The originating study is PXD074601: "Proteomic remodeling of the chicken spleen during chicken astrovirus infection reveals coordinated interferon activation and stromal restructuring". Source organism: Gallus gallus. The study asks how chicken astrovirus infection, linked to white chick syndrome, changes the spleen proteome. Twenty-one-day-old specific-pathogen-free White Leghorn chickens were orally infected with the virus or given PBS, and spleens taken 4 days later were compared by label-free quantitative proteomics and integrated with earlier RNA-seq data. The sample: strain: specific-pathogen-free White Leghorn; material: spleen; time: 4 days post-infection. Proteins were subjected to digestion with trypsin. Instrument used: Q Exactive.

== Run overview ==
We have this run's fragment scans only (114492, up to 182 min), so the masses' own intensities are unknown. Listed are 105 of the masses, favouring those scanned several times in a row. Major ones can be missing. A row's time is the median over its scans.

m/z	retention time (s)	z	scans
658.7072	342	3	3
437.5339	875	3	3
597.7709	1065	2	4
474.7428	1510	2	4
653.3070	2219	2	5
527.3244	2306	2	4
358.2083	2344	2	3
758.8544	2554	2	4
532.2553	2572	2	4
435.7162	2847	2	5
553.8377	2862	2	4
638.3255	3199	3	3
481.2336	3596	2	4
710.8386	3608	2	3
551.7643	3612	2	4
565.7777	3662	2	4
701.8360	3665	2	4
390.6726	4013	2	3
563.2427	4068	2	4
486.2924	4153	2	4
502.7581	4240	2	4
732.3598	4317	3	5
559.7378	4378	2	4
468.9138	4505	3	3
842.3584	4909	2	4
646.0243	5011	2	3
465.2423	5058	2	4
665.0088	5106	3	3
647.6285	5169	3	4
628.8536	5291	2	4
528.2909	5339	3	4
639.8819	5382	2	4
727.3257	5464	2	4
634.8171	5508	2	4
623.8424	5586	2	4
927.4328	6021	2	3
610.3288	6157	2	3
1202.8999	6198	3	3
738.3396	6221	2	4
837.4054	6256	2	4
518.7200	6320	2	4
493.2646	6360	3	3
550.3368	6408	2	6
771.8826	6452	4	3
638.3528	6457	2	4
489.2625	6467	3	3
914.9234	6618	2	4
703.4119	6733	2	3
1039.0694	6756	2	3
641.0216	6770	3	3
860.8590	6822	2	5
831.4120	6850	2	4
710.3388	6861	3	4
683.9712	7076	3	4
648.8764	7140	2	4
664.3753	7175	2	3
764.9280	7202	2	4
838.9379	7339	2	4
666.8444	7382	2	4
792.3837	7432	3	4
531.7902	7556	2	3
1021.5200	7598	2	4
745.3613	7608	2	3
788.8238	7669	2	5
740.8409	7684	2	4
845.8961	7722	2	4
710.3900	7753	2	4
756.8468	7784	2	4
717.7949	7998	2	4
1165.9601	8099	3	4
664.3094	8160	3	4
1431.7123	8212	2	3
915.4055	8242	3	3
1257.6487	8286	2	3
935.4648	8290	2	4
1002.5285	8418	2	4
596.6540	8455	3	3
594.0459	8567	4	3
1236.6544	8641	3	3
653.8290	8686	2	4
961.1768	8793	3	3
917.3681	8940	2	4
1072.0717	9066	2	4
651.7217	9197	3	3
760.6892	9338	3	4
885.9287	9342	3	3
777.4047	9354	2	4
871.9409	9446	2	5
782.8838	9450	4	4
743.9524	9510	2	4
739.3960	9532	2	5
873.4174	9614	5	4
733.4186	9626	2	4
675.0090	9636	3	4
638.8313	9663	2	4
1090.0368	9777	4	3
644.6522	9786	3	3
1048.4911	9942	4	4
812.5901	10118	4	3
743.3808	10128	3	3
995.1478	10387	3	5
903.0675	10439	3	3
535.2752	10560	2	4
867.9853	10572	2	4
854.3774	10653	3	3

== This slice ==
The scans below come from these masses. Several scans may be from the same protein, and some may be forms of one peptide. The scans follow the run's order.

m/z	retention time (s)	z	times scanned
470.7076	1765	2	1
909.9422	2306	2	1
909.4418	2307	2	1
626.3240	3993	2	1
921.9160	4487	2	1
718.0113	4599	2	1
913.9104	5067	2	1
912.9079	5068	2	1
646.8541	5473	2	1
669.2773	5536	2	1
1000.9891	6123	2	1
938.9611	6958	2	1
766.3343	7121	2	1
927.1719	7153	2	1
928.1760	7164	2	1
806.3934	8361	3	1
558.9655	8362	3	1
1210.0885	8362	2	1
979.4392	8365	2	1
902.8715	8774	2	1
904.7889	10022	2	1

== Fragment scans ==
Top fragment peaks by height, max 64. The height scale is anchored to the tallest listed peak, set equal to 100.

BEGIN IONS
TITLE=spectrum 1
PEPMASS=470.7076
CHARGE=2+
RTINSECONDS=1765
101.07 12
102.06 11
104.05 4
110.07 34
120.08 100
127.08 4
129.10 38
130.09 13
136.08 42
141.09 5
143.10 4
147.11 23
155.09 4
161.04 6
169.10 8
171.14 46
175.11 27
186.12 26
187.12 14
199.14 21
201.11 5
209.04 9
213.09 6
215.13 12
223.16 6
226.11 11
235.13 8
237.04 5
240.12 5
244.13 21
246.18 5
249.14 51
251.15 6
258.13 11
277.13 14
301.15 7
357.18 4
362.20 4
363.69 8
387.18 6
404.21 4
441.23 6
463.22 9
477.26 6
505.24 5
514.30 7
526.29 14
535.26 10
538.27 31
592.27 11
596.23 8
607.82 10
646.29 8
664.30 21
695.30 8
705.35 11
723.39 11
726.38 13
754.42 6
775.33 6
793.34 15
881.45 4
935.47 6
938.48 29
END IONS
Best candidate: FEEMQEK (prob. 0.99)
Source protein: Guanylate cyclase soluble subunit alpha-2 (GUCY1A2, A0A8V0XPM0)
Annotation:
147.11 → y1 +K
404.21 → y3 +QE
535.26 → y4 +M
664.30 → y5 +E
793.34 → y6 +E
129.10 → y1-H2O
130.09 → y1-NH3
646.29 → y5-H2O
775.33 → y6-H2O
104.05 → Imm-M
120.08 → Imm-F

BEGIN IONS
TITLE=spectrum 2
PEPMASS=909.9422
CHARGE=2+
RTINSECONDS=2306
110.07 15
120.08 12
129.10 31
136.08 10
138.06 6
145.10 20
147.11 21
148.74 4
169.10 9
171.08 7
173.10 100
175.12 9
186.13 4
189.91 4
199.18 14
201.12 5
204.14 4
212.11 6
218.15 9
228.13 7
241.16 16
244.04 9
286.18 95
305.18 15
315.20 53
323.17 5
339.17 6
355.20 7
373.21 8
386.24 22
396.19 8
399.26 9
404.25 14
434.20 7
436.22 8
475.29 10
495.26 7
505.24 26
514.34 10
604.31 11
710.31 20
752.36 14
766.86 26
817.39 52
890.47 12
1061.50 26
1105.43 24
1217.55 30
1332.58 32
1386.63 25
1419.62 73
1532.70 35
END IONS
Best candidate: TAILSDSEDENEKAPAK at M+1 (prob. 0.99)
Source protein: Interacts with SUPT6H, CTD assembly factor 1 (IWS1, E1BRQ9)
Annotation:
147.11 → y1 +K
218.15 → y2 +A
315.20 → y3 +P
386.24 → y4 +A
514.34 → y5 +K
1217.55 → y11
1332.58 → y12 +D
1419.62 → y13 +S
710.31 → y13(2+)
1532.70 → y14 +L
766.86 → y14(2+)
173.10 → b2 +TA
286.18 → b3 +I
399.26 → b4 +L
817.39 → b8
752.36 → b14(2+)
129.10 → y1-H2O
201.12 → y2-NH3
145.10 → a2
169.10 → internal AP

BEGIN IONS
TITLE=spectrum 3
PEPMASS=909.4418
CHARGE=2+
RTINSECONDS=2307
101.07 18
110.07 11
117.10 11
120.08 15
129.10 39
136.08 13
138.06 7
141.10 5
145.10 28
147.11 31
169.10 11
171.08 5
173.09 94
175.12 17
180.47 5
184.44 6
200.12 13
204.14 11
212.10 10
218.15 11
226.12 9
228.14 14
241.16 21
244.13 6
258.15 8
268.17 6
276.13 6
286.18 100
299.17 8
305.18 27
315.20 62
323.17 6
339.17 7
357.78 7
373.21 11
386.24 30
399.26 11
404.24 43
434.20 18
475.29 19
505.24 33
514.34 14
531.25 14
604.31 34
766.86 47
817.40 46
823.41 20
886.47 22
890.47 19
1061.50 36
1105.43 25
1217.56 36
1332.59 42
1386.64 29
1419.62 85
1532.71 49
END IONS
Best candidate: TAILSDSEDENEKAPAK (prob. 0.99)
Source protein: Interacts with SUPT6H, CTD assembly factor 1 (IWS1, E1BRQ9)
Annotation:
147.11 → y1 +K
218.15 → y2 +A
315.20 → y3 +P
386.24 → y4 +A
514.34 → y5 +K
886.47 → y8 +ENE
1217.56 → y11 +SED
1332.59 → y12 +D
1419.62 → y13 +S
1532.71 → y14 +L
766.86 → y14(2+)
823.41 → y15(2+) +I
173.09 → b2 +TA
286.18 → b3 +I
399.26 → b4 +L
817.40 → b8
129.10 → y1-H2O
268.17 → b3-H2O
145.10 → a2
141.10 → internal AP-CO
169.10 → internal AP
258.15 → internal EK

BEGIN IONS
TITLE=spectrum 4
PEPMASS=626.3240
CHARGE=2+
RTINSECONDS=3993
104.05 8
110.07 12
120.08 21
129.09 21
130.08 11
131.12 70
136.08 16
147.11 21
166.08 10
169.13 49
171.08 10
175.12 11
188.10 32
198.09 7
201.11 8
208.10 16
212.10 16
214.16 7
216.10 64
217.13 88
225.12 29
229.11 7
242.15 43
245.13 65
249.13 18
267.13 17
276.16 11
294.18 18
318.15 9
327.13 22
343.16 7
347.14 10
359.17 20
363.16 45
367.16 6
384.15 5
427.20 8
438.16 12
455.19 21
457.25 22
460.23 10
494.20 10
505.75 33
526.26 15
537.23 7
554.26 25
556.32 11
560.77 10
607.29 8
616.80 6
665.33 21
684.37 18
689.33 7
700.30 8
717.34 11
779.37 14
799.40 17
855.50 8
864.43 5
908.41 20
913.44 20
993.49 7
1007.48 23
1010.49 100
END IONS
Best candidate: IQPNDGAVYFK (prob. 0.99)
Source protein: CB1 cannabinoid receptor-interacting protein 1 (CNRIP1, E1BU35)
Annotation:
147.11 → y1 +K
294.18 → y2 +F
457.25 → y3 +Y
556.32 → y4 +V
684.37 → y6 +GA
799.40 → y7 +D
913.44 → y8 +N
1010.49 → y9 +P
505.75 → y9(2+)
242.15 → b2 +IQ
560.77 → y10-H2O(2+)
225.12 → b2-NH3
607.29 → b6-H2O
214.16 → a2
327.13 → internal PND
343.16 → internal DGAV
384.15 → internal PNDG
455.19 → internal QPND
554.26 → internal PNDGAV
120.08 → Imm-F
136.08 → Imm-Y
Likely co-fragmented peptide: LMVENPYETR, charge 2, m/z 626.30; its peaks: y1 175.12, b2 245.13, y5 665.33, y6 779.37, y7 908.41, y8 1007.48

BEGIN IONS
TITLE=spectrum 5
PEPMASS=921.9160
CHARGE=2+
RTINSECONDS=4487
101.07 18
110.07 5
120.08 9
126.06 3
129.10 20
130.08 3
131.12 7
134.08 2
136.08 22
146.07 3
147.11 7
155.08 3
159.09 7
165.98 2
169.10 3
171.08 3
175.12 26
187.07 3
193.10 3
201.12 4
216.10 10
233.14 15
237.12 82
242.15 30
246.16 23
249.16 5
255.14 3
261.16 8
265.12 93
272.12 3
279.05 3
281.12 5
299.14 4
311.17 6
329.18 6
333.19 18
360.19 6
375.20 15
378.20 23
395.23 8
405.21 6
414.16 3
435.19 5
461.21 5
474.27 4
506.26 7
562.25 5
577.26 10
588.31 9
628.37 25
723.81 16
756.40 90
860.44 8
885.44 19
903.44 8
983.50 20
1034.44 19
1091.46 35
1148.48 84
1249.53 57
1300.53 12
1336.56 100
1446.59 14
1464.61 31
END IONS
Best candidate: TYLQSTGGC(+45.99)EPANVEAR at M+1 (prob. 0.99)
Source protein: IKAROS family zinc finger 3 (IKZF3, A0A8V1A5V2)
Annotation:
175.12 → y1 +R
246.16 → y2 +A
375.20 → y3 +E
474.27 → y4 +V
588.31 → y5 +N
756.40 → y7 +PA
885.44 → y8 +E
1034.44 → y9 +C(+45.99)
1091.46 → y10 +G
1148.48 → y11 +G
1249.53 → y12 +T
1336.56 → y13 +S
1464.61 → y14 +Q
265.12 → b2 +TY
378.20 → b3 +L
506.26 → b4 +Q
723.81 → y14-H2O(2+)
360.19 → b3-H2O
237.12 → a2
169.10 → internal PA
216.10 → internal QS
242.15 → internal LQ
279.05 → internal C(+45.99)E
311.17 → internal LQS-H2O
329.18 → internal LQS
405.21 → internal YLQ
101.07 → Imm-Q
136.08 → Imm-Y

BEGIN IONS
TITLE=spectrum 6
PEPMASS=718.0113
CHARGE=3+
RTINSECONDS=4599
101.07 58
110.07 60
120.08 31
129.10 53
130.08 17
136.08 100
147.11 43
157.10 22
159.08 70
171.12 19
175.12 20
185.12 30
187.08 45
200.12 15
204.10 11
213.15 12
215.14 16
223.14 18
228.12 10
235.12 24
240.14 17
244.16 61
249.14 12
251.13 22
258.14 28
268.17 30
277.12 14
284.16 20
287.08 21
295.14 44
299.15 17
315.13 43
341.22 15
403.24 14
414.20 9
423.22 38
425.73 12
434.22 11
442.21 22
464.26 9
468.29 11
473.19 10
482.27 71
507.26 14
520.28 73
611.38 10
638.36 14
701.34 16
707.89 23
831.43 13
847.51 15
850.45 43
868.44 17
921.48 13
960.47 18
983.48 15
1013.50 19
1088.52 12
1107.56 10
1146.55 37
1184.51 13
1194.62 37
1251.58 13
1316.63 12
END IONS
Best candidate: DAQVASYTGIYDTEGVPHTK (prob. 0.90)
Source protein: CB1 cannabinoid receptor-interacting protein 1 (CNRIP1, E1BU35)
Annotation:
147.11 → y1 +K
482.27 → y4 +PHT
638.36 → y6 +GV
868.44 → y8 +TE
983.48 → y9 +D
1146.55 → y10 +Y
1316.63 → y12 +GI
315.13 → b3 +DAQ
414.20 → b4 +V
464.26 → y4-H2O
850.45 → y8-H2O
425.73 → y8-H2O(2+)
110.07 → Imm-H
136.08 → Imm-Y

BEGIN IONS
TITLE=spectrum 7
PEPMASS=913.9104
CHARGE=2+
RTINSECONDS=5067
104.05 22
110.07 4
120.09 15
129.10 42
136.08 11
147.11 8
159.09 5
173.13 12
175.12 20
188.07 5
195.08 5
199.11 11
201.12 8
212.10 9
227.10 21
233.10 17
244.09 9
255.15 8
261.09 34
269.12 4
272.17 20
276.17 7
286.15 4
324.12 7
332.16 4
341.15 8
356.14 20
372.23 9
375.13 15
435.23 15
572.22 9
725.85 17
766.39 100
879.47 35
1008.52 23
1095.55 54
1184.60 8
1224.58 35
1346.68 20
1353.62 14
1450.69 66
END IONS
Best candidate: MENPEESELPYAYPR at M+2 (prob. 0.99)
Source protein: IKAROS family zinc finger 3 (IKZF3, A0A8V1A5V2)
Annotation:
175.12 → y1 +R
272.17 → y2 +P
435.23 → y3 +Y
766.39 → y6 +PYA
879.47 → y7 +L
1008.52 → y8 +E
1095.55 → y9 +S
1224.58 → y10 +E
1353.62 → y11 +E
1450.69 → y12 +P
725.85 → y12(2+)
261.09 → b2 +ME
375.13 → b3 +N
255.15 → y2-NH3
233.10 → a2
199.11 → internal PE-CO
212.10 → internal NP
227.10 → internal PE
244.09 → internal EN
332.16 → internal PYA
341.15 → internal ENP
356.14 → internal PEE
572.22 → internal PEESE
104.05 → Imm-M
136.08 → Imm-Y

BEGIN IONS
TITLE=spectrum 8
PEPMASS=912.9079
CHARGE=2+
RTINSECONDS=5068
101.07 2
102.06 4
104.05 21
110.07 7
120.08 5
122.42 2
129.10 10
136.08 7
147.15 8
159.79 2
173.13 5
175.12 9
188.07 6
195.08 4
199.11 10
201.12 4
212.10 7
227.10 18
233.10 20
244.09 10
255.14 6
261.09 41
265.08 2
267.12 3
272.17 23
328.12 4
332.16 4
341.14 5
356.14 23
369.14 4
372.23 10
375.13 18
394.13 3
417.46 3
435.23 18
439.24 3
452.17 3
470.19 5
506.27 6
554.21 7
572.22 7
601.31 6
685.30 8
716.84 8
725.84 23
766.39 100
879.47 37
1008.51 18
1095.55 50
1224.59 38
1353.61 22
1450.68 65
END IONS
Best candidate: MENPEESELPYAYPR (prob. 0.99)
Source protein: IKAROS family zinc finger 3 (IKZF3, A0A8V1A5V2)
Annotation:
175.12 → y1 +R
272.17 → y2 +P
435.23 → y3 +Y
506.27 → y4 +A
766.39 → y6 +PY
879.47 → y7 +L
1008.51 → y8 +E
1095.55 → y9 +S
1224.59 → y10 +E
1450.68 → y12 +PE
725.84 → y12(2+)
261.09 → b2 +ME
375.13 → b3 +N
255.14 → y2-NH3
716.84 → y12-H2O(2+)
233.10 → a2
199.11 → internal PE-CO
212.10 → internal NP
227.10 → internal PE
244.09 → internal EN
332.16 → internal PYA
341.14 → internal ENP
356.14 → internal PEE
470.19 → internal ENPE
572.22 → internal PEESE
685.30 → internal PEESEL
102.06 → Imm-E
104.05 → Imm-M
136.08 → Imm-Y

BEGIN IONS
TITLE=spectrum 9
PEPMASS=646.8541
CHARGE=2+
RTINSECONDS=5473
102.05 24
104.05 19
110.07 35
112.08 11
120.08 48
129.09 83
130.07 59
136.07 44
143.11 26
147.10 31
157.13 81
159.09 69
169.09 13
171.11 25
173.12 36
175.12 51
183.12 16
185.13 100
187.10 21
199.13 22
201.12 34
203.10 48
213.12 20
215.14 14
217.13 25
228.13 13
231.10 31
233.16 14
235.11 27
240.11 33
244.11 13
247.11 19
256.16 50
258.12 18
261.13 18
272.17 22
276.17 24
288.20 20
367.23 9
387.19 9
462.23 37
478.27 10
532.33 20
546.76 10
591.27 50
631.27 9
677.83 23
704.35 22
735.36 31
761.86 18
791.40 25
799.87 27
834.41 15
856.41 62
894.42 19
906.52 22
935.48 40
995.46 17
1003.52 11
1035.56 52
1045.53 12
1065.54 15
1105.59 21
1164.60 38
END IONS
Best candidate: KEENFIFIPR (prob. 0.90)
Source protein: Guanylate cyclase soluble subunit alpha-2 (GUCY1A2, A0A8V0XPM0)
Annotation:
175.12 → y1 +R
272.17 → y2 +P
532.33 → y4 +FI
906.52 → y7 +NFI
1035.56 → y8 +E
1164.60 → y9 +E
387.19 → b3 +KEE
631.27 → b5-NH3
1003.52 → b8-H2O
120.08 → Imm-F
Likely co-fragmented peptide: AIAVTVQEMVTK, charge 2, m/z 645.36; its peaks: b2 185.13, b3 256.16, y4 478.27, y8 935.48, y10 1105.59

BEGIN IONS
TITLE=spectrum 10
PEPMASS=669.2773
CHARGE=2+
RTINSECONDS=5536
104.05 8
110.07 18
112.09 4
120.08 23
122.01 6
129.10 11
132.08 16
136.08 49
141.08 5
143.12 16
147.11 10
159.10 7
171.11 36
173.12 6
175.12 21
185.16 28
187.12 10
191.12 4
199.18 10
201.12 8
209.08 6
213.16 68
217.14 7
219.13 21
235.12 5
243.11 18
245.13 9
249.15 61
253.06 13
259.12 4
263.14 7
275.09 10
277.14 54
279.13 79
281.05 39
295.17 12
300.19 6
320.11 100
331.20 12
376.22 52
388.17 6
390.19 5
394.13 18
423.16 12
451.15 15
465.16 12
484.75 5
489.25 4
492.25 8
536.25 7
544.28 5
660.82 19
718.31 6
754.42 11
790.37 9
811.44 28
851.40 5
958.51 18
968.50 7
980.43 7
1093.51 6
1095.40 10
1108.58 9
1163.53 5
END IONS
Best candidate: no reliable match

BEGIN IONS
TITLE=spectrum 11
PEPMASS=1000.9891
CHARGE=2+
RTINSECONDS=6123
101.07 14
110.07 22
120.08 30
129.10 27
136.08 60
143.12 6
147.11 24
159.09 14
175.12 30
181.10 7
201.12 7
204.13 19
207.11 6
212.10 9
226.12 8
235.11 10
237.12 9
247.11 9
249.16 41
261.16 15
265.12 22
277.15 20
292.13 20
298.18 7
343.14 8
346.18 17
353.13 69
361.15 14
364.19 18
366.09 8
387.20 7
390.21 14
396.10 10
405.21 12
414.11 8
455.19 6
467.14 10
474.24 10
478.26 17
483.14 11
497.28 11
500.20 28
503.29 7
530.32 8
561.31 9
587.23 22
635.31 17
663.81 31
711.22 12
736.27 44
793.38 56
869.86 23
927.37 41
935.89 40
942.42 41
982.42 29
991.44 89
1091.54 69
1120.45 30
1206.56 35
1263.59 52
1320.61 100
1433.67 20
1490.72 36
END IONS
Best candidate: IYSFGLGGN(+0.98)GQLGTGTTSNR (prob. 0.98)
Source protein: HECT-type E3 ubiquitin transferase (HERC4, A0A8V0ZSA3)
Annotation:
175.12 → y1 +R
635.31 → y6
793.38 → y8 +GT
1091.54 → y11 +GQL
1206.56 → y12 +N(+0.98)
1263.59 → y13 +G
1320.61 → y14 +G
1490.72 → y16 +GL
277.15 → b2 +IY
364.19 → b3 +S
346.18 → b3-H2O
249.16 → a2
292.13 → internal SFG
405.21 → internal SFGL
455.19 → internal YSFG
101.07 → Imm-Q
120.08 → Imm-F
136.08 → Imm-Y

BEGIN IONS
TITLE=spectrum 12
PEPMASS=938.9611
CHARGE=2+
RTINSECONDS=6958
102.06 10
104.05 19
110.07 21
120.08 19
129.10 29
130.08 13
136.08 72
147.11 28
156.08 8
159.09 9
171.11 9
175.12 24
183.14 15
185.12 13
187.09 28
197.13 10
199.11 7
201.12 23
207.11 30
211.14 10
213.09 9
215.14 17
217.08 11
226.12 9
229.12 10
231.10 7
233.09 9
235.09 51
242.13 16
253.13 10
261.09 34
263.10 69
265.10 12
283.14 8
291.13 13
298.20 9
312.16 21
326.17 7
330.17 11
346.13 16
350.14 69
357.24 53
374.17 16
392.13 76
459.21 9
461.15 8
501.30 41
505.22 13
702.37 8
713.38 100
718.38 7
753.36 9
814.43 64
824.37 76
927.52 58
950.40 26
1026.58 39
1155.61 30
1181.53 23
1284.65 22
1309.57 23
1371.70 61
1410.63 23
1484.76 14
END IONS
Best candidate: MMELSEEVLTPDGSPIK at M+1 (prob. 0.99)
Source protein: Guanylate cyclase soluble subunit alpha-2 (GUCY1A2, A0A8V0XPM0)
Annotation:
147.11 → y1 +K
501.30 → y5
713.38 → y7 +PD
814.43 → y8 +T
927.52 → y9 +L
1026.58 → y10 +V
1371.70 → y13 +SEE
392.13 → b3 +MME
505.22 → b4 +L
129.10 → y1-H2O
235.09 → a2
312.16 → internal ELS-H2O
330.17 → internal ELS
374.17 → internal MEL
459.21 → internal ELSE
102.06 → Imm-E
104.05 → Imm-M

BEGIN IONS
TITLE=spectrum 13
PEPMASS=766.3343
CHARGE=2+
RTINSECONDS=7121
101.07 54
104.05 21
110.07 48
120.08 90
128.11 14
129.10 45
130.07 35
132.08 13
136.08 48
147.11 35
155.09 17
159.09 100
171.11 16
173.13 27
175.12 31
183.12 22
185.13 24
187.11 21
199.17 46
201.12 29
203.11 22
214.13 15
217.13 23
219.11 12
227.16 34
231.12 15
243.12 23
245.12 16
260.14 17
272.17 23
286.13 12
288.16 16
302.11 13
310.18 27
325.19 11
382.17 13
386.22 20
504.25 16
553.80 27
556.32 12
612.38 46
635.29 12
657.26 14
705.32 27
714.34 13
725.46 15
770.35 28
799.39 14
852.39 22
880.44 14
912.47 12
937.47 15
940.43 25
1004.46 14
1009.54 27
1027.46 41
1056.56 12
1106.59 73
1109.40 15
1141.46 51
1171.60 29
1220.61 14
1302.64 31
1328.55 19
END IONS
Best candidate: FDHQC(+45.99)GFLDIYK (prob. 0.90)
Source protein: Guanylate cyclase soluble subunit alpha-2 (GUCY1A2, A0A8V0XPM0)
Annotation:
147.11 → y1 +K
1004.46 → y8
635.29 → y10(2+) +HQ
110.07 → Imm-H
120.08 → Imm-F
136.08 → Imm-Y

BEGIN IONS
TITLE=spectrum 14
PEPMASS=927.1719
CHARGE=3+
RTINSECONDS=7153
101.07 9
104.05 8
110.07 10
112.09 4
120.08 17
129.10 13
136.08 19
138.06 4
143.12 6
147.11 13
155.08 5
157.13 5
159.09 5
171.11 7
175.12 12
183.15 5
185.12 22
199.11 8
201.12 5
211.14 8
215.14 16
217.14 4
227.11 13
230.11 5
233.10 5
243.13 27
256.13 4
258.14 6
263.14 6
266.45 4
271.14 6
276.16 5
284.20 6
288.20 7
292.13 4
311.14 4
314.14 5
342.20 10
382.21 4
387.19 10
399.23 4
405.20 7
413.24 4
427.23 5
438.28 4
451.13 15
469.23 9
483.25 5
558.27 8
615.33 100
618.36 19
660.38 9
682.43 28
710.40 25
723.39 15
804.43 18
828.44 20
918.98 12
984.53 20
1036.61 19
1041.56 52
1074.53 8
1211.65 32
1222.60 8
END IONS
Best candidate: IEVALRPGTVQATTMGIGGVNVPLEEK (prob. 0.99)
Source protein: CB1 cannabinoid receptor-interacting protein 1 (CNRIP1, E1BU35)
Annotation:
147.11 → y1 +K
276.16 → y2 +E
405.20 → y3 +E
615.33 → y5 +PL
828.44 → y7 +NV
984.53 → y9 +GV
1041.56 → y10 +G
1211.65 → y12 +GI
243.13 → b2 +IE
342.20 → b3 +V
413.24 → b4 +A
682.43 → b6 +LR
1036.61 → b10
618.36 → b12(2+) +QA
129.10 → y1-H2O
258.14 → y2-H2O
387.19 → y3-H2O
660.38 → b13-NH3(2+)
710.40 → b14-H2O(2+)
804.43 → b16-H2O(2+)
215.14 → a2
143.12 → internal VA-CO
155.08 → internal PG
171.11 → internal VA
201.12 → internal TV
233.10 → internal TM
256.13 → internal PGT
271.14 → internal GVN
284.20 → internal VAL
469.23 → internal PLEE
101.07 → Imm-Q
104.05 → Imm-M
112.09 → Imm-R-NH3

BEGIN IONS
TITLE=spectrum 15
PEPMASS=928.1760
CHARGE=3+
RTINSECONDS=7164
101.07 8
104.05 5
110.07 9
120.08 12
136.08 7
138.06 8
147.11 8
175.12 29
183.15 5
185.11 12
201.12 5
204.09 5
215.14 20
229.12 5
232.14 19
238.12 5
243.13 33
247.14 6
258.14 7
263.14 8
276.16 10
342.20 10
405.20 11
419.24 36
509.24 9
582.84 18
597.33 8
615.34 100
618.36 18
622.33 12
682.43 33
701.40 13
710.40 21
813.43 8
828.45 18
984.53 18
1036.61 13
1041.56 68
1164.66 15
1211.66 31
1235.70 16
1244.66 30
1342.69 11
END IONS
Best candidate: IEVALRPGTVQATTMGIGGVNVPLEEK at M+3 (prob. 0.99)
Source protein: CB1 cannabinoid receptor-interacting protein 1 (CNRIP1, E1BU35)
Annotation:
147.11 → y1 +K
276.16 → y2 +E
405.20 → y3 +E
615.34 → y5 +PL
828.45 → y7 +NV
984.53 → y9 +GV
1041.56 → y10 +G
1211.66 → y12 +GI
1342.69 → y13 +M
243.13 → b2 +IE
342.20 → b3 +V
682.43 → b6 +ALR
1036.61 → b10
1164.66 → b11 +Q
582.84 → b11(2+)
1235.70 → b12 +A
618.36 → b12(2+)
813.43 → b16(2+)
258.14 → y2-H2O
597.33 → y5-H2O
710.40 → b14-H2O(2+)
215.14 → a2
201.12 → internal TV
229.12 → internal EV
104.05 → Imm-M

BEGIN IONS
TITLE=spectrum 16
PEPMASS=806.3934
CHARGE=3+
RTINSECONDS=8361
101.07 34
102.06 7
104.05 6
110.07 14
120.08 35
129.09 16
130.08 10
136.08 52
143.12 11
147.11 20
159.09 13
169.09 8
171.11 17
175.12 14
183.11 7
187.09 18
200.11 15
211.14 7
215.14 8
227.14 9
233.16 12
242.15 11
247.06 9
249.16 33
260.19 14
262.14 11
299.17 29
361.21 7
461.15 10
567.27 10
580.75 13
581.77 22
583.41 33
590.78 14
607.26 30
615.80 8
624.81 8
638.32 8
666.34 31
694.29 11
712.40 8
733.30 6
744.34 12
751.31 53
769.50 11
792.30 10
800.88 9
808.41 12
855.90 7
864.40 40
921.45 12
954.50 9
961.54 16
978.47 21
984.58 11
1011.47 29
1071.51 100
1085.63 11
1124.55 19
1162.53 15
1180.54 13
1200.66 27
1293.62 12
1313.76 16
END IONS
Best candidate: GQMIHVPESNSILFLGSPC(+45.99)VDK (prob. 0.99)
Source protein: Guanylate cyclase soluble subunit alpha-2 (GUCY1A2, A0A8V0XPM0)
Annotation:
147.11 → y1 +K
262.14 → y2 +D
361.21 → y3 +V
607.26 → y5 +PC(+45.99)
694.29 → y6 +S
751.31 → y7 +G
864.40 → y8 +L
1011.47 → y9 +F
1124.55 → y10 +L
567.27 → b5
666.34 → b6 +V
1180.54 → b11
590.78 → b11(2+)
1293.62 → b12 +I
954.50 → b18(2+)
733.30 → y7-H2O
1162.53 → b11-H2O
581.77 → b11-H2O(2+)
638.32 → b12-H2O(2+)
461.15 → internal PC(+45.99)VD
102.06 → Imm-E
104.05 → Imm-M
110.07 → Imm-H
120.08 → Imm-F
Likely co-fragmented peptide: VAQLDTSQWPLLLK, charge 2, m/z 806.46; its peaks: b3 299.17, y6 769.50, y8 984.58, y9 1085.63, y10 1200.66, y11 1313.76

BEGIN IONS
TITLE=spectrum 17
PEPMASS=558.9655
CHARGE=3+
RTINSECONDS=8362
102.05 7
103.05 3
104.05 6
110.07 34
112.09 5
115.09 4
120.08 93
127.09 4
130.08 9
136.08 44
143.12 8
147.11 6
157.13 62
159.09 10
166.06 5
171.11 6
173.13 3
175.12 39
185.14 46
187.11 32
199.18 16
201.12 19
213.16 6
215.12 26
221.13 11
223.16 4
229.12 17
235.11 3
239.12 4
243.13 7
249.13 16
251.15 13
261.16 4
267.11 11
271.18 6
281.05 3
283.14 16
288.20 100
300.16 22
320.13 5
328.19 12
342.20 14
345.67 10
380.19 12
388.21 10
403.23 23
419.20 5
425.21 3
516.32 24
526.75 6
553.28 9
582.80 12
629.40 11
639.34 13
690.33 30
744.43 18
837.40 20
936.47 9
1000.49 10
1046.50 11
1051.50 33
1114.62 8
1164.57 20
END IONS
Best candidate: FYIHEIQDLIDIR (prob. 0.99)
Source protein: HECT-type E3 ubiquitin transferase (HERC4, A0A8V0ZSA3)
Annotation:
175.12 → y1 +R
288.20 → y2 +I
403.23 → y3 +D
516.32 → y4 +I
629.40 → y5 +L
744.43 → y6 +D
1114.62 → y9 +EIQ
690.33 → b5
345.67 → b5(2+)
1046.50 → b8 +IQD
271.18 → y2-NH3
283.14 → a2
223.16 → internal IH-CO
239.12 → internal HE-CO
251.15 → internal IH
267.11 → internal HE
342.20 → internal DLI
380.19 → internal IHE
110.07 → Imm-H
112.09 → Imm-R-NH3
120.08 → Imm-F
136.08 → Imm-Y
Likely co-fragmented peptide: AIDVIIDVFHQYSR, charge 3, m/z 559.30; its peaks: b3 300.16, y3 425.21, y4 553.28, y6 837.40, y7 936.47, y8 1051.50

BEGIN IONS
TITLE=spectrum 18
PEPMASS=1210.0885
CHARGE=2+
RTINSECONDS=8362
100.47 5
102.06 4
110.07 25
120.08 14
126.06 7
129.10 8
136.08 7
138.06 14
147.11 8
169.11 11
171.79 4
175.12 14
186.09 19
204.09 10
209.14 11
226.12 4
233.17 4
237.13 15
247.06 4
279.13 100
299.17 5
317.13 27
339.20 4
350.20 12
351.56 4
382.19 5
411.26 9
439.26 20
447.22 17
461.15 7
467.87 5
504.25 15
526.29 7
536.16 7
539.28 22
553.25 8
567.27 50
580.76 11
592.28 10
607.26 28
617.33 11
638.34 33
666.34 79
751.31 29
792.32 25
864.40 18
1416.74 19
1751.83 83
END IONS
Best candidate: GQMIHVPESNSILFLGSPC(+45.99)VDK at M+2 (prob. 0.90)
Source protein: Guanylate cyclase soluble subunit alpha-2 (GUCY1A2, A0A8V0XPM0)
Annotation:
147.11 → y1 +K
607.26 → y5
751.31 → y7 +GS
864.40 → y8 +L
1751.83 → y16
186.09 → b2 +GQ
317.13 → b3 +M
567.27 → b5 +IH
666.34 → b6 +V
129.10 → y1-H2O
539.28 → a5
638.34 → a6
209.14 → internal HV-CO
237.13 → internal HV
247.06 → internal PC(+45.99)
382.19 → internal MIH
461.15 → internal PC(+45.99)VD
102.06 → Imm-E
110.07 → Imm-H
120.08 → Imm-F

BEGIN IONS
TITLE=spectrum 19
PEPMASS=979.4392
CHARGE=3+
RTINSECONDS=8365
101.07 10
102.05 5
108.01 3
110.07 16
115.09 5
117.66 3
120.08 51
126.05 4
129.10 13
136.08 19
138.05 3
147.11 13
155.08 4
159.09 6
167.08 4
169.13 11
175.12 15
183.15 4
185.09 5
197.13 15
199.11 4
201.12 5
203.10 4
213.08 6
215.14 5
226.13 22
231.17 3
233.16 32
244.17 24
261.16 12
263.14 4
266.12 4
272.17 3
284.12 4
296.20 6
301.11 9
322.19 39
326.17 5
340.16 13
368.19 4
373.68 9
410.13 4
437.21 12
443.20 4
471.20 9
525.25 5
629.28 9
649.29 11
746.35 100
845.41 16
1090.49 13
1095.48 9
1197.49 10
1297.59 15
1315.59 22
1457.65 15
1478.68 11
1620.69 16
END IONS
Best candidate: IFSGGDQSFAHYFYPQNMVPPDDFR at M+1 (prob. 0.90)
Source protein: HECT-type E3 ubiquitin transferase (HERC4, A0A8V0ZSA3)
Annotation:
175.12 → y1 +R
322.19 → y2 +F
437.21 → y3 +D
649.29 → y5 +PD
746.35 → y6 +P
373.68 → y6(2+)
845.41 → y7 +V
1090.49 → y9 +NM
1315.59 → y11 +PQ
1478.68 → y12 +Y
261.16 → b2 +IF
1457.65 → b13
1620.69 → b14 +Y
1095.48 → b19(2+)
1297.59 → y11-H2O
233.16 → a2
169.13 → internal VP-CO
185.09 → internal PD-CO
197.13 → internal VP
213.08 → internal PD
301.11 → internal GDQ
340.16 → internal PQN
471.20 → internal PQNM
101.07 → Imm-Q
110.07 → Imm-H
120.08 → Imm-F
136.08 → Imm-Y

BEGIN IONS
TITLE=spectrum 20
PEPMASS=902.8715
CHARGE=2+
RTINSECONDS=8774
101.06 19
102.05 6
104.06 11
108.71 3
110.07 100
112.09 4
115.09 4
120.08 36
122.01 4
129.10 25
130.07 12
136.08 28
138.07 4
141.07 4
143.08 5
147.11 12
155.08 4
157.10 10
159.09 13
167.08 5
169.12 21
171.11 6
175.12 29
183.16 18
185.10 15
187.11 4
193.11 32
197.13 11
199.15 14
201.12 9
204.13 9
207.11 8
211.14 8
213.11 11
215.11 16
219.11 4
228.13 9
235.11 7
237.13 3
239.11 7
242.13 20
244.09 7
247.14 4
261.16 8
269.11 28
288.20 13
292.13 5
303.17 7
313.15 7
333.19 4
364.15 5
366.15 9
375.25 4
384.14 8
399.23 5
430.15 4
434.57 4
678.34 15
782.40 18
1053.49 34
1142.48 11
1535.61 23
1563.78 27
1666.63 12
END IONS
Best candidate: HMDFMSDFDMMLQR at M+1 (prob. 0.75)
Source protein: Interacts with SUPT6H, CTD assembly factor 1 (IWS1, E1BRQ9), if the peptide is right
Annotation:
175.12 → y1 +R
303.17 → y2 +Q
678.34 → y5 +MML
1142.48 → y9
1535.61 → y12 +DFM
269.11 → b2 +HM
384.14 → b3 +D
399.23 → y3-NH3
104.06 → Imm-M
110.07 → Imm-H
112.09 → Imm-R-NH3
120.08 → Imm-F

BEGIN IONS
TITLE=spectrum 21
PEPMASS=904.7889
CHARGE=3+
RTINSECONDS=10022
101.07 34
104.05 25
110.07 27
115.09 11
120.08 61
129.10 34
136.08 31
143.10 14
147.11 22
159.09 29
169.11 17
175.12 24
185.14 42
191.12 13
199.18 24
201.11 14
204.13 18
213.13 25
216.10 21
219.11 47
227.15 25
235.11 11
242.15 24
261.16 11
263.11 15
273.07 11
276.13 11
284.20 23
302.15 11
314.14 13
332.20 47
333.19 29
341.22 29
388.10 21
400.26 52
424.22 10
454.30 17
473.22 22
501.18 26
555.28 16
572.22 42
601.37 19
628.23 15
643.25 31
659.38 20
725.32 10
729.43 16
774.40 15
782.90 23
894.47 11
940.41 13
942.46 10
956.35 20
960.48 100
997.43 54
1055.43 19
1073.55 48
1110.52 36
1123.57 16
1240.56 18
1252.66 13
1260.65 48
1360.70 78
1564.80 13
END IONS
Best candidate: VLQLFQPSELQSMVIGNTNYDWK at M+2 (prob. 0.80) or VLQLFQPSELQ(+0.98)SMVIGNTNYDWK at M+1 (prob. 0.10)
The 1 Da shift has two readings: isotope or deamidation.
Source protein: HECT-type E3 ubiquitin transferase (HERC4, A0A8V0ZSA3)
Annotation (best match):
147.11 → y1 +K
333.19 → y2 +W
725.32 → y5 +NYD
940.41 → y7 +NT
997.43 → y8 +G
1110.52 → y9 +I
341.22 → b3 +VLQ
454.30 → b4 +L
601.37 → b5 +F
729.43 → b6 +Q
216.10 → y3-NH3(2+)
314.14 → internal PSE
555.28 → internal PSELQ
101.07 → Imm-Q
104.05 → Imm-M
120.08 → Imm-F
136.08 → Imm-Y
159.09 → Imm-W

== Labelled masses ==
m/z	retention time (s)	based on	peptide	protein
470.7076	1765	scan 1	FEEMQEK	GUCY1A2
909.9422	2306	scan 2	TAILSDSEDENEKAPAK at M+1	IWS1
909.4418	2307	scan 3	TAILSDSEDENEKAPAK	IWS1
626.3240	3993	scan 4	IQPNDGAVYFK	CNRIP1
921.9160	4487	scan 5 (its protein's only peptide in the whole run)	TYLQSTGGC(+45.99)EPANVEAR at M+1	IKZF3 (rests on one peptide)
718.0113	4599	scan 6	DAQVASYTGIYDTEGVPHTK	CNRIP1
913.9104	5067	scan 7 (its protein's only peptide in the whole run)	MENPEESELPYAYPR at M+2	IKZF3 (rests on one peptide)
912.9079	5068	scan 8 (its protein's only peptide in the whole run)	MENPEESELPYAYPR	IKZF3 (rests on one peptide)
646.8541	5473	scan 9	KEENFIFIPR	GUCY1A2
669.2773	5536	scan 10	unassigned	-
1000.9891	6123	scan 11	IYSFGLGGN(+0.98)GQLGTGTTSNR	HERC4
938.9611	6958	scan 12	MMELSEEVLTPDGSPIK at M+1	GUCY1A2
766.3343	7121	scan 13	FDHQC(+45.99)GFLDIYK	GUCY1A2
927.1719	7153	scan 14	IEVALRPGTVQATTMGIGGVNVPLEEK	CNRIP1
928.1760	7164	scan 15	IEVALRPGTVQATTMGIGGVNVPLEEK at M+3	CNRIP1
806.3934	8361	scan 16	GQMIHVPESNSILFLGSPC(+45.99)VDK	GUCY1A2
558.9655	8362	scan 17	FYIHEIQDLIDIR	HERC4
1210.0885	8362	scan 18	GQMIHVPESNSILFLGSPC(+45.99)VDK at M+2	GUCY1A2
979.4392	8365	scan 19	IFSGGDQSFAHYFYPQNMVPPDDFR at M+1	HERC4
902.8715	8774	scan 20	HMDFMSDFDMMLQR at M+1 (uncertain)	IWS1, if the peptide is right
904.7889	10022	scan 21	VLQLFQPSELQSMVIGNTNYDWK at M+2 (uncertain)	HERC4

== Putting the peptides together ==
- Scans 1, 9, 12, 13, 16 and 18: 5 peptides of Guanylate cyclase soluble subunit alpha-2 (GUCY1A2, A0A8V0XPM0). These scans cover residues 159-165, 401-422, 546-557, 589-605 and 661-670 of its 725 residues.
- Scans 4, 6, 14 and 15: 3 peptides of CB1 cannabinoid receptor-interacting protein 1 (CNRIP1, E1BU35). These scans cover residues 16-26, 48-74 and 77-96 of its 162 residues.
- Scans 5, 7 and 8: 2 peptides of IKAROS family zinc finger 3 (IKZF3, A0A8V1A5V2). These scans cover residues 137-151 and 286-302 of its 559 residues.
- Scans 11, 17, 19 and 21: 4 peptides of HECT-type E3 ubiquitin transferase (HERC4, A0A8V0ZSA3). These scans cover residues 316-335, 367-391, 615-627 and 927-949 of its 1056 residues.